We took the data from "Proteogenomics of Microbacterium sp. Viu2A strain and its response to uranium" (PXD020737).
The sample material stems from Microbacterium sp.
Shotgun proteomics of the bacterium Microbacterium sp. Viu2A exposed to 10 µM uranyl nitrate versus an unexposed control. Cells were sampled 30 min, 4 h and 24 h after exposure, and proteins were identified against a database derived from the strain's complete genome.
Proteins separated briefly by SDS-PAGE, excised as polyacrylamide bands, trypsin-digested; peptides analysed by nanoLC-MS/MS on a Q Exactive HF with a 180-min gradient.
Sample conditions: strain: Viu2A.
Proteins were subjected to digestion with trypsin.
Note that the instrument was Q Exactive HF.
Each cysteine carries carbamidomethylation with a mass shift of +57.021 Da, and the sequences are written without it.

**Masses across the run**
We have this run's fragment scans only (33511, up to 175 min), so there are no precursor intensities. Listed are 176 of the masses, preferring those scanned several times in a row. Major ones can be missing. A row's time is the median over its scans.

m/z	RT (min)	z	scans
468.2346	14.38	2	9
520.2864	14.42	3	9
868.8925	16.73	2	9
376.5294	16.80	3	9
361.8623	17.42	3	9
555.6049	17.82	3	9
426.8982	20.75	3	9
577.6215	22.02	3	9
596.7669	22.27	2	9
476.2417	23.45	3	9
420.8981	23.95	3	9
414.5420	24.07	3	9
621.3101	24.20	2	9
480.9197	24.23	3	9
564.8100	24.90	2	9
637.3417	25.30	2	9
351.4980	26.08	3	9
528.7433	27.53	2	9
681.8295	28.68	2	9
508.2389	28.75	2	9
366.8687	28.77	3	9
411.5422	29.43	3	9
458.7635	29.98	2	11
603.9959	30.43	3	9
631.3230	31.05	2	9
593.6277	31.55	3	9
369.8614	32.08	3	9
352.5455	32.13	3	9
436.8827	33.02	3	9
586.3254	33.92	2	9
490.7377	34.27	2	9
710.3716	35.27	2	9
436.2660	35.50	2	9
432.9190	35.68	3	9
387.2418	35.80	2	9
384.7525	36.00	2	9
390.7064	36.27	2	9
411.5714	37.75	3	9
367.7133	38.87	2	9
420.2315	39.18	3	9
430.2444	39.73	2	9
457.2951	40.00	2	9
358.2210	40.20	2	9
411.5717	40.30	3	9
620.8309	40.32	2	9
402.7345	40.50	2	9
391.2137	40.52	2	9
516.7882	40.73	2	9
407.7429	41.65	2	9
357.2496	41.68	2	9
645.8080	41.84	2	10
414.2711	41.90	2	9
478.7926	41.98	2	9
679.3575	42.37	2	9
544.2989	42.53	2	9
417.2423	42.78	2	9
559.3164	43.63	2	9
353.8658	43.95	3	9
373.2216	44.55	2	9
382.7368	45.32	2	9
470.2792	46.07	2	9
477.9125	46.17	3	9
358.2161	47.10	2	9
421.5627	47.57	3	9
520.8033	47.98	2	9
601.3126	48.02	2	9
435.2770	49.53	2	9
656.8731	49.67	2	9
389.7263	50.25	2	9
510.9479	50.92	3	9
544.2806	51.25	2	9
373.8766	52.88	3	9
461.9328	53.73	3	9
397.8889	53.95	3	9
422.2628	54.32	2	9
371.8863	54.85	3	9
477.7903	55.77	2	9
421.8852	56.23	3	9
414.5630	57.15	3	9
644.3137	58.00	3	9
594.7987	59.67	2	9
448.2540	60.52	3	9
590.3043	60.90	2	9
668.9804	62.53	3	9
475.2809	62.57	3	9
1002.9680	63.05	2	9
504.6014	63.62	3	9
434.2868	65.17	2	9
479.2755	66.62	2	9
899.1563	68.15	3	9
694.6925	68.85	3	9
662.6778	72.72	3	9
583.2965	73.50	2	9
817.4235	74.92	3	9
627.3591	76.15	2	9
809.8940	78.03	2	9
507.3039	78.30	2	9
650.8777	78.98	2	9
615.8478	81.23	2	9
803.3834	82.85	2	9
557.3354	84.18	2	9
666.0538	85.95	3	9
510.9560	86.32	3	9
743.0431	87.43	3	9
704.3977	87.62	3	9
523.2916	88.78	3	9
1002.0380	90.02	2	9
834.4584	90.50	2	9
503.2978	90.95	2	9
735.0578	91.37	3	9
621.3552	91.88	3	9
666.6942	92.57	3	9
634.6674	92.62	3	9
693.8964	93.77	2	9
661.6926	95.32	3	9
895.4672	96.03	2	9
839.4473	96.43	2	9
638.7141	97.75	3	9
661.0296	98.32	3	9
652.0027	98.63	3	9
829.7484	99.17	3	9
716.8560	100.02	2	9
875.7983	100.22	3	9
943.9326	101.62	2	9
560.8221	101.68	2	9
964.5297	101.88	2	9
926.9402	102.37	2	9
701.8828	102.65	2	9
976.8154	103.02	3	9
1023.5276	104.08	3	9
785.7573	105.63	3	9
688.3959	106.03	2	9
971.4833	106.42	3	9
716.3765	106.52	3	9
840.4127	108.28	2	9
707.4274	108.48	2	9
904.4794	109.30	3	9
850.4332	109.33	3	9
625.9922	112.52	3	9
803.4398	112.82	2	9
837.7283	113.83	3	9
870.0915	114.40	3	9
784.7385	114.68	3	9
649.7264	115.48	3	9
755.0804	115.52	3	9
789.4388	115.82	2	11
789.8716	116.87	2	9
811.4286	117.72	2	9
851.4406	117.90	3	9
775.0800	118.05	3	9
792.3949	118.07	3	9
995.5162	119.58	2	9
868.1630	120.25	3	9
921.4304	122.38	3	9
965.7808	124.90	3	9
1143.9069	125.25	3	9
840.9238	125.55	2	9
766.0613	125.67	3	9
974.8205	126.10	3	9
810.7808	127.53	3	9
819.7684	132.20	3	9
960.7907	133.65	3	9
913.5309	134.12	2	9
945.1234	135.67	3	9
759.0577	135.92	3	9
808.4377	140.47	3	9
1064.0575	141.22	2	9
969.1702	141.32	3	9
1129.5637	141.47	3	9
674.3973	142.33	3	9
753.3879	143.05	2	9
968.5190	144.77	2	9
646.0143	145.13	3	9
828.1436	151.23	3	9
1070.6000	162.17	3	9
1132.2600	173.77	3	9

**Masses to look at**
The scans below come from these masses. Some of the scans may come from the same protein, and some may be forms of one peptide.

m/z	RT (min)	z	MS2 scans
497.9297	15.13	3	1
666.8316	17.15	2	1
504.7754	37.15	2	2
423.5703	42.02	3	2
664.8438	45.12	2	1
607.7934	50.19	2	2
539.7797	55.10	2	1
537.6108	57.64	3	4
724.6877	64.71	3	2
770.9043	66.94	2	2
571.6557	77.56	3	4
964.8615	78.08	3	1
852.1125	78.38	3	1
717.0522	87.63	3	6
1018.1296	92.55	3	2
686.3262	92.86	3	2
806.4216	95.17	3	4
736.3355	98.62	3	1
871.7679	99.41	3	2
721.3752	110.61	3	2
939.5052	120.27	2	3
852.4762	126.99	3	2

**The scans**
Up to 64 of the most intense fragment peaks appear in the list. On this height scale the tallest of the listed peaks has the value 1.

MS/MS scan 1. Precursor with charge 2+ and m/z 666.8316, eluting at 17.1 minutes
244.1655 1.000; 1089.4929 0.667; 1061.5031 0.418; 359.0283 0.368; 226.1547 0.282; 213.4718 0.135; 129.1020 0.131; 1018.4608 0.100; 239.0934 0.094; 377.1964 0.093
Call: GYRPAEAESGAPK (good, 90%)
Source protein: DEAD/DEAH box helicase (F6W70_11925, A0AAD3X2T5, Microbacterium maritypicum)
Peak labels: 129.10 is y1-H2O, 226.15 is y2-H2O, 244.17 is y2, 377.20 is b3, 1018.46 is b10, 1061.50 is a11, 1089.49 is b11

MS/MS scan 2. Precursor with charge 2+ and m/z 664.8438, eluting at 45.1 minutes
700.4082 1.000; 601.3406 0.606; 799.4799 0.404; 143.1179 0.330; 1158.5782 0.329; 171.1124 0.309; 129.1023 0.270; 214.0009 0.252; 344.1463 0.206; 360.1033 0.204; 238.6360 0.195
Call: VADDEVVQQAVR (good, 90%)
Source protein: Phosphoglucosamine mutase (glmM, A0ACD4B8E3, Microbacterium maritypicum)
Peak labels: 143.12 is a2, 171.11 is b2, 344.15 is int(DEV), 360.10 is int(DDE), 601.34 is y5, 700.41 is y6, 799.48 is y7, 1158.58 is y10

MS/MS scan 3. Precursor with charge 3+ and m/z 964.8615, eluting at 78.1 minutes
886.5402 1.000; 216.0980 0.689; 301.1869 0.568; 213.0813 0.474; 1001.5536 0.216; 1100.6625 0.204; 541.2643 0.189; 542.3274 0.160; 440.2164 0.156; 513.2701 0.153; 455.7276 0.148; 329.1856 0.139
Call: TGGIETVEASIHISNVALVDPSTKKPTK (tentative, 60%)
Source protein: 50S ribosomal protein L24 (rplX, A0ACD4B493, Microbacterium maritypicum), if the peptide is right
Peak labels: 216.10 is b3, 301.19 is a4, 329.19 is b4, 440.22 is b5-H2O, 541.26 is b6-H2O, 542.33 is int(PSTKK), 886.54 is y8, 1001.55 is y9

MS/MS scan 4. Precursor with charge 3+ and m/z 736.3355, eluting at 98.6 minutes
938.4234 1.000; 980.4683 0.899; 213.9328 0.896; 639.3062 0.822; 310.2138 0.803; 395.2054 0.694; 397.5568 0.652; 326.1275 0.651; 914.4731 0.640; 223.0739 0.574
Call: MGHIIGEAELAEALAHGEDDE (tentative, 60%)
Source protein: Bifunctional 3,4-dihydroxy-2-butanone-4-phosphate synthase/GTP cyclohydrolase II (NMQ05_12355, A0ACD4B2Z0, Microbacterium maritypicum), if the peptide is right
Peak labels: 326.13 is b3, 938.42 is b9

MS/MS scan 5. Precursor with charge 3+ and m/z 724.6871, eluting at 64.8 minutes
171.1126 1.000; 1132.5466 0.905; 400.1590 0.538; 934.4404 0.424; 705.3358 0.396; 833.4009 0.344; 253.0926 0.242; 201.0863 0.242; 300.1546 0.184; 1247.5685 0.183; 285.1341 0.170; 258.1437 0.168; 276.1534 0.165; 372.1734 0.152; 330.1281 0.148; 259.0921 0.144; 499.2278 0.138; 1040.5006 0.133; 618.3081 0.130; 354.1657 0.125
Call: VAEEIVFHDPTTGASNDIEK (good, 90%)
Source protein: ATP-dependent zinc metalloprotease FtsH (ftsH, A0AAD3ZYA3, Microbacterium maritypicum)
Peak labels: 171.11 is b2, 201.09 is int(AE), 253.09 is int(HD), 258.14 is y2-H2O, 259.09 is int(EE), 276.15 is y2, 285.13 is int(FH), 300.15 is b3, 330.13 is int(AEE), 354.17 is int(EEI-H2O), 372.17 is int(EEI), 400.16 is int(FHD), 499.23 is int(VFHD), 618.31 is y5, 705.34 is y6, 833.40 is y8, 934.44 is y9, 1040.50 is b9, 1132.55 is y11, 1247.57 is y12

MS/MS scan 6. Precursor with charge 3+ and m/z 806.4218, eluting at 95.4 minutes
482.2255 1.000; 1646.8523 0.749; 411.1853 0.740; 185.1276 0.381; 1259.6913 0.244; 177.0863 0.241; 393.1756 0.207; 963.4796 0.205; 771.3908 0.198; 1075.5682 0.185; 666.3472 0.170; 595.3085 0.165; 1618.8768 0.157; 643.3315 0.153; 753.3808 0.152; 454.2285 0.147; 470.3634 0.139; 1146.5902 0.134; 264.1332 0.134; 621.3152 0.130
Call: RKGWDYGVIALSTQAPPSEALAS (good, 90%)
Source protein: Ribosome hibernation promoting factor (raiA, A0AAD3X458, Microbacterium maritypicum)
Peak labels: 177.09 is y2, 411.19 is int(PPSE), 482.23 is int(PPSEA), 595.31 is int(PPSEAL), 643.33 is b5, 753.38 is y8-H2O, 771.39 is y8, 1075.57 is b9, 1146.59 is b10, 1259.69 is b11, 1618.88 is a15, 1646.85 is b15

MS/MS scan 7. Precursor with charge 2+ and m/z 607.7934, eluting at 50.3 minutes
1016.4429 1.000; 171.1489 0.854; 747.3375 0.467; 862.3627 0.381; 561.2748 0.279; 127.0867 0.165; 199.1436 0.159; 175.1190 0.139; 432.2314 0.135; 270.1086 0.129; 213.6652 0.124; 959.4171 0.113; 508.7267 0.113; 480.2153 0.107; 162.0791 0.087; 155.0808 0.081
Call: VVGPDGEEAWR (firm, 99%)
Source protein: Trehalose-6-phosphate synthase (F6W70_07170, A0A4Y4B6B2, Microbacterium maritypicum)
Peak labels: 127.09 is int(GP-CO), 155.08 is int(GP), 171.15 is a2, 175.12 is y1, 199.14 is b2, 270.11 is int(GPD), 432.23 is y3, 480.22 is y8 2+, 508.73 is y9 2+, 561.27 is y4, 747.34 is y6, 862.36 is y7, 959.42 is y8, 1016.44 is y9

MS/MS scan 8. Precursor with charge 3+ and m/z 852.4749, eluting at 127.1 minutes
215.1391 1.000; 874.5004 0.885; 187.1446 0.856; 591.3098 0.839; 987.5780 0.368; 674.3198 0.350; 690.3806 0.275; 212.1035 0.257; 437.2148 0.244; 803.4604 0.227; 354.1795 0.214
Call: TILPNFSLDIPAGQTIALVGTTGAGK (tentative, 60%)
Source protein: ABC transporter ATP-binding protein (PWF71_04830, A0AAJ5VCY7, Microbacterium maritypicum), if the peptide is right
Peak labels: 187.14 is a2, 212.10 is int(PN), 215.14 is b2, 354.18 is int(PAGQ), 591.31 is y7, 690.38 is y8, 803.46 is y9, 874.50 is y10, 987.58 is y11

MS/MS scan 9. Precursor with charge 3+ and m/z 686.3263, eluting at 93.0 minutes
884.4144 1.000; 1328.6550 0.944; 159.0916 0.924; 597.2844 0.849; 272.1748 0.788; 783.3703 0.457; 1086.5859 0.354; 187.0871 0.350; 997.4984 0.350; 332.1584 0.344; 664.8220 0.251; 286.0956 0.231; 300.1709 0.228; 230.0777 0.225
Call: LWGGDEAPSFITWGHNNR (good, 90%)
Source protein: Type I glutamate--ammonia ligase (glnA, A0ACD4BAU1, Microbacterium maritypicum)
Peak labels: 159.09 is imm(W), 230.08 is int(GGD), 272.17 is a2, 300.17 is b2, 332.16 is int(PSF), 597.28 is y5, 664.82 is y11 2+, 783.37 is y6, 884.41 is y7, 997.50 is y8, 1328.66 is y11

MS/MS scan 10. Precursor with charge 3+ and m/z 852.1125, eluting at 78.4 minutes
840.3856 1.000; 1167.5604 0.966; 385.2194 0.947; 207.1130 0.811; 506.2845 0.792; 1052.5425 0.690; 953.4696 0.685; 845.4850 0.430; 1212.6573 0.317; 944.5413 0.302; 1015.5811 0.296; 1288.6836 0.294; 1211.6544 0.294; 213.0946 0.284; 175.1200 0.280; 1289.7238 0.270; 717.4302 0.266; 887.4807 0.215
Call: RIDPENDLVDVDGTAVQLDVSKR (firm, 99%)
Source protein: Pseudouridine synthase (F6W70_10690, A0AAD3X8E8, Microbacterium maritypicum)
Peak labels: 175.12 is y1, 385.22 is b3, 717.43 is y6, 840.39 is b7, 845.49 is y7, 944.54 is y8, 953.47 is b8, 1015.58 is y9, 1052.54 is b9, 1167.56 is b10, 1288.68 is y12

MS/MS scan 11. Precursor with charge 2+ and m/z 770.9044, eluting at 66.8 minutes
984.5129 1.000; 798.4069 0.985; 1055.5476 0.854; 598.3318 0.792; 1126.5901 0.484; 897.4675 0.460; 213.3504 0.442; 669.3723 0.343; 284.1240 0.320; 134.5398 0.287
Call: DVSLAASVEAPASAPR (good, 90%)
Source protein: ATP-dependent zinc metalloprotease FtsH (ftsH, A0AAD3ZYA3, Microbacterium maritypicum)
Peak labels: 284.12 is b3-H2O, 598.33 is y6, 669.37 is y7, 798.41 is y8, 897.47 is y9, 984.51 is y10, 1055.55 is y11, 1126.59 is y12

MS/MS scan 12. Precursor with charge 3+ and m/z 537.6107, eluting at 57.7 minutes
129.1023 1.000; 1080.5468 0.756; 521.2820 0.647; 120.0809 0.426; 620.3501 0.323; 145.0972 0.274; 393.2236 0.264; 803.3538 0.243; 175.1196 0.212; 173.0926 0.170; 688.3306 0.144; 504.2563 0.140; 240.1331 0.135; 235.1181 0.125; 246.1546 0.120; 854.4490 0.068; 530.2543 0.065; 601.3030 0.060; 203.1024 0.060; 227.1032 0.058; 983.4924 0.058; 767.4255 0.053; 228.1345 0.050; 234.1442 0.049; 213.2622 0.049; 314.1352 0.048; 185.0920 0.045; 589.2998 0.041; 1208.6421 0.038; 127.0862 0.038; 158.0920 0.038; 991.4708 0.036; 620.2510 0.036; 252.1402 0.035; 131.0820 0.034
Call: no reliable match

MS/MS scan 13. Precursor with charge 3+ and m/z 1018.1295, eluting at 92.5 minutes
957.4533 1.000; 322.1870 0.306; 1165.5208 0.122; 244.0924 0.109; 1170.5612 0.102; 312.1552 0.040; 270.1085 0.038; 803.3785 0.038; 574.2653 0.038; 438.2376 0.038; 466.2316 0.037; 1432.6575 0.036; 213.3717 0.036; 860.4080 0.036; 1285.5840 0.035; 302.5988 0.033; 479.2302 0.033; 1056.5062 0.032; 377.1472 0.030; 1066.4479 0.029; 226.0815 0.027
Call: SSSFGPDGPVPVDSAGYFDNVPGGTAHDFR (good, 90%)
Source protein: Type I glutamate--ammonia ligase (glnA, A0ACD4BAU1, Microbacterium maritypicum)
Peak labels: 244.09 is b3-H2O, 270.11 is int(GPD), 312.16 is int(PVD), 322.19 is y2, 377.15 is int(FDN), 466.23 is int(PDGPV), 479.23 is y9 2+, 803.38 is y7, 860.41 is y8, 957.45 is y9, 1170.56 is y11, 1285.58 is y12, 1432.66 is y13

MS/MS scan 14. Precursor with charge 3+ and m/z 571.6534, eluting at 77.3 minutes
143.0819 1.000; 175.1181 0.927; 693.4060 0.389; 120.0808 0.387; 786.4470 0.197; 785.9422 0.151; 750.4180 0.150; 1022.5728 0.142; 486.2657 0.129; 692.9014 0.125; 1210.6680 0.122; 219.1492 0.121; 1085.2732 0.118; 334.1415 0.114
Call: AAADFVVVANRLPVDR (good, 90%)
Source protein: Trehalose-6-phosphate synthase (F6W70_07170, A0A4Y4B6B2, Microbacterium maritypicum)
Peak labels: 120.08 is imm(F), 143.08 is b2, 175.12 is y1, 334.14 is int(ADF), 486.27 is y4, 692.90 is y12 2+, 750.42 is y13 2+, 785.94 is y14 2+, 786.45 is y14 2+ iso1, 1022.57 is y9-NH3, 1210.67 is b12-NH3

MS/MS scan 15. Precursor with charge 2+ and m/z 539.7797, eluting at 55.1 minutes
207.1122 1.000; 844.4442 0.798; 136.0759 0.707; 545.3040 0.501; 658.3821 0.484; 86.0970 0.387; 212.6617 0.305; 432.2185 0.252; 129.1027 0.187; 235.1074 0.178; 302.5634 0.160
Call: AYGELLAEGR (good, 90%)
Source protein: Trehalose-6-phosphate synthase (F6W70_07170, A0A4Y4B6B2, Microbacterium maritypicum)
Peak labels: 86.10 is imm(L/I), 136.08 is imm(Y), 207.11 is a2, 235.11 is b2, 432.22 is y4, 545.30 is y5, 658.38 is y6, 844.44 is y8

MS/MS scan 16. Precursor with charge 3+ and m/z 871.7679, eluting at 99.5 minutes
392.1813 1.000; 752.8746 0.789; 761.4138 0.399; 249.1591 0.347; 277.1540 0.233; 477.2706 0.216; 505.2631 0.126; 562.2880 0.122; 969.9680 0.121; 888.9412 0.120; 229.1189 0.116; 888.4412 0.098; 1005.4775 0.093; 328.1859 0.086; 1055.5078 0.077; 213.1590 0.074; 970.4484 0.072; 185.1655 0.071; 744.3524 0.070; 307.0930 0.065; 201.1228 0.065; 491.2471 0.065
Call: LYDIVAYGVDPETSTIDMAEVRR (good, 90%)
Source protein: Serine hydroxymethyltransferase (NMQ05_05625, A0ACD4B882, Microbacterium maritypicum)
Peak labels: 185.17 is int(IV-CO), 201.12 is int(DI-CO), 213.16 is int(IV), 229.12 is int(DI), 249.16 is a2, 277.15 is b2, 328.19 is int(DIV), 392.18 is b3, 477.27 is a4, 491.25 is int(YDIV), 505.26 is b4, 744.35 is y13-NH3 2+, 752.87 is y13 2+, 761.41 is y6, 888.44 is y16 2+, 888.94 is y16 2+ iso1, 969.97 is y17 2+, 1005.48 is y18 2+

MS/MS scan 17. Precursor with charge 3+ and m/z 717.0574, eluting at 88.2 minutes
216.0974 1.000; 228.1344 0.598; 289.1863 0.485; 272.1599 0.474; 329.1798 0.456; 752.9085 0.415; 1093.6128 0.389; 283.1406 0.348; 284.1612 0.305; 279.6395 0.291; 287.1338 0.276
Call: INTAVFPGQQGGPLMHVIAAK (tentative, 60%)
Source protein: Serine hydroxymethyltransferase (NMQ05_05625, A0ACD4B882, Microbacterium maritypicum), if the peptide is right
Peak labels: 216.10 is int(NT), 228.13 is b2, 272.16 is y3-NH3, 283.14 is int(PGQ), 287.13 is int(NTA), 289.19 is y3, 329.18 is b3, 1093.61 is y11

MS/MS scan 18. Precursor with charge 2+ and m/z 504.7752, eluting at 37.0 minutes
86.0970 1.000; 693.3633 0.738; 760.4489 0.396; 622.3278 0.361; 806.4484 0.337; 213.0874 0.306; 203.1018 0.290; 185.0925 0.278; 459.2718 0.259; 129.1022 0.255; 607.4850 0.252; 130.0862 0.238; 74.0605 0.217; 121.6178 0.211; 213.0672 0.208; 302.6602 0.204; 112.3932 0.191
Call: TTLAYGVQR (firm, 99%)
Source protein: ABC transporter ATP-binding protein (NMQ05_01790, A0ACD4B7H5, Microbacterium maritypicum)
Peak labels: 74.06 is a1, 86.10 is imm(L/I), 185.09 is b2-H2O, 203.10 is b2, 622.33 is y5, 693.36 is y6, 806.45 is y7

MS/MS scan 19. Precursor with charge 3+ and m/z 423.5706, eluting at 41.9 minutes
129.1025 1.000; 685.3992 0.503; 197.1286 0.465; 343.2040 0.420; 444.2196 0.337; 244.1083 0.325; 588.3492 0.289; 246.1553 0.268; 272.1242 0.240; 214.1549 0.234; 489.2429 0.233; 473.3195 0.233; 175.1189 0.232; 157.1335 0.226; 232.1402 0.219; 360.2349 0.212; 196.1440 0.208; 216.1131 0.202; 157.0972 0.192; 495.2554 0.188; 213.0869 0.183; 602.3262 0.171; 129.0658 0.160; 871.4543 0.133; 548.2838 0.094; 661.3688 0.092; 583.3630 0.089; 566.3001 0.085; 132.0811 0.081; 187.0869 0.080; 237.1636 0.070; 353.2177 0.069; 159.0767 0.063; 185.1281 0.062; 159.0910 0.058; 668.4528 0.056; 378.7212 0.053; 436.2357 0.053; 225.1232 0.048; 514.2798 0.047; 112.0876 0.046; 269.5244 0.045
Call: QIGVDAPDLKGR (firm, 99%)
Source protein: ATP-dependent zinc metalloprotease FtsH (ftsH, A0AAD3ZYA3, Microbacterium maritypicum)
Peak labels: 112.09 is imm(R-NH3), 175.12 is y1, 214.15 is a2, 225.12 is b2-NH3, 232.14 is y2, 237.16 is y4 2+, 272.12 is int(GVD), 343.20 is y6 2+, 360.23 is y3, 378.72 is y7 2+, 436.24 is y8 2+, 473.32 is y4, 495.26 is b5-H2O, 514.28 is y10 2+, 588.35 is y5, 685.40 is y6

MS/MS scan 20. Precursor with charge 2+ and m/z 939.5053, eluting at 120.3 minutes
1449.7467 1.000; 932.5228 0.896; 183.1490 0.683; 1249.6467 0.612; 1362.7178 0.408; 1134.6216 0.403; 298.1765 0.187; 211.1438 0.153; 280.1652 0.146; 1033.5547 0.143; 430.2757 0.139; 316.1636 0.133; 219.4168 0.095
Call: AFPISIDTTPYLELAAR (firm, 99%)
Source protein: Trehalose-6-phosphate synthase (F6W70_07170, A0A4Y4B6B2, Microbacterium maritypicum)
Peak labels: 183.15 is int(PI-CO), 211.14 is int(PI), 280.17 is int(PIS-H2O), 298.18 is int(PIS), 316.16 is b3, 430.28 is y4, 932.52 is y8, 1033.55 is y9, 1134.62 is y10, 1249.65 is y11, 1362.72 is y12, 1449.75 is y13

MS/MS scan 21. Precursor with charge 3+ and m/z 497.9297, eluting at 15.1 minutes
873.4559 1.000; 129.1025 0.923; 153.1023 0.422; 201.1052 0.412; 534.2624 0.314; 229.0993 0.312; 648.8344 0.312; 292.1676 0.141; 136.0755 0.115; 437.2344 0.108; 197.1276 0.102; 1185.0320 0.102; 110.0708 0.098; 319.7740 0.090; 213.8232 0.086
Call: VPMYKPNKGQSSR (good, 90%)
Source protein: Type I glutamate--ammonia ligase (glnA, A0ACD4BAU1, Microbacterium maritypicum)
Peak labels: 136.08 is imm(Y), 197.13 is b2, 437.23 is y8 2+, 534.26 is y5, 873.46 is y8

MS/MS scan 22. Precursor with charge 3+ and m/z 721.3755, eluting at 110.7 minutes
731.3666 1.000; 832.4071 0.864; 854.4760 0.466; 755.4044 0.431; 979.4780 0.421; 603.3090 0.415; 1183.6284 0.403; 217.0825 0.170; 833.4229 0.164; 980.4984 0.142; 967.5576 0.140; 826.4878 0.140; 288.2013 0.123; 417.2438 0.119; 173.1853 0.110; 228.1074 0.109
Call: VDDRGVLVLSEFTGAADELR (good, 90%)
Source protein: Trehalose-6-phosphate synthase (F6W70_07170, A0A4Y4B6B2, Microbacterium maritypicum)
Peak labels: 217.08 is int(SE), 288.20 is y2, 417.24 is y3, 603.31 is y5, 731.37 is y7, 755.40 is b7, 832.41 is y8, 854.48 is b8, 967.56 is b9, 979.48 is y9, 1183.63 is b11

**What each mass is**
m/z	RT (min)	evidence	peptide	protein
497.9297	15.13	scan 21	VPMYKPNKGQSSR	glnA
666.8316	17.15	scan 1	GYRPAEAESGAPK	DEAD/DEAH box helicase (A0AAD3X2T5)
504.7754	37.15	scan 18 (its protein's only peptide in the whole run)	TTLAYGVQR	ABC transporter ATP-binding protein (A0ACD4B7H5) (rests on one peptide)
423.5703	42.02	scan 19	QIGVDAPDLKGR	ftsH
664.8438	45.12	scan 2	VADDEVVQQAVR	glmM
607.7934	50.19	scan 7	VVGPDGEEAWR	Trehalose-6-phosphate synthase (A0A4Y4B6B2)
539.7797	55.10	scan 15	AYGELLAEGR	Trehalose-6-phosphate synthase (A0A4Y4B6B2)
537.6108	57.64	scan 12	not assigned	-
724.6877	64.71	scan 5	VAEEIVFHDPTTGASNDIEK	ftsH
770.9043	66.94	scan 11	DVSLAASVEAPASAPR	ftsH
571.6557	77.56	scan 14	AAADFVVVANRLPVDR	Trehalose-6-phosphate synthase (A0A4Y4B6B2)
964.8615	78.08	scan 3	TGGIETVEASIHISNVALVDPSTKKPTK (uncertain)	rplX, if the peptide is right
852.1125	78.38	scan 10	RIDPENDLVDVDGTAVQLDVSKR	Pseudouridine synthase (A0AAD3X8E8)
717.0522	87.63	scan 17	INTAVFPGQQGGPLMHVIAAK (uncertain)	Serine hydroxymethyltransferase (A0ACD4B882), if the peptide is right
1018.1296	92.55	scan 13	SSSFGPDGPVPVDSAGYFDNVPGGTAHDFR	glnA
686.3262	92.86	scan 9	LWGGDEAPSFITWGHNNR	glnA
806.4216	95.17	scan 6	RKGWDYGVIALSTQAPPSEALAS	raiA
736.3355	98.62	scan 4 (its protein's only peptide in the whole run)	MGHIIGEAELAEALAHGEDDE (uncertain)	Bifunctional 3,4-dihydroxy-2-butanone-4-phosphate synthase/GTP cyclohydrolase II (A0ACD4B2Z0), if the peptide is right (rests on one peptide)
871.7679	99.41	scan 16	LYDIVAYGVDPETSTIDMAEVRR	Serine hydroxymethyltransferase (A0ACD4B882)
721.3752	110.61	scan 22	VDDRGVLVLSEFTGAADELR	Trehalose-6-phosphate synthase (A0A4Y4B6B2)
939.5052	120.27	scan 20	AFPISIDTTPYLELAAR	Trehalose-6-phosphate synthase (A0A4Y4B6B2)
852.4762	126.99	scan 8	TILPNFSLDIPAGQTIALVGTTGAGK (uncertain)	ABC transporter ATP-binding protein (A0AAJ5VCY7), if the peptide is right

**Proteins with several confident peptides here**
- Scans 5, 11 and 19: 3 peptides of ATP-dependent zinc metalloprotease FtsH (ftsH, A0AAD3ZYA3, Microbacterium maritypicum). These scans cover residues 328-339, 486-505 and 635-650 of its 666 residues.
- Scans 7, 14, 15, 20 and 22: 5 peptides of Trehalose-6-phosphate synthase (F6W70_07170, A0A4Y4B6B2, Microbacterium maritypicum). These scans cover residues 2-28, 235-251, 290-299 and 390-409 of its 470 residues.
- Scans 9, 13 and 21: 3 peptides of Type I glutamate--ammonia ligase (glnA, A0ACD4BAU1, Microbacterium maritypicum). These scans cover residues 138-167, 297-314 and 320-332 of its 445 residues.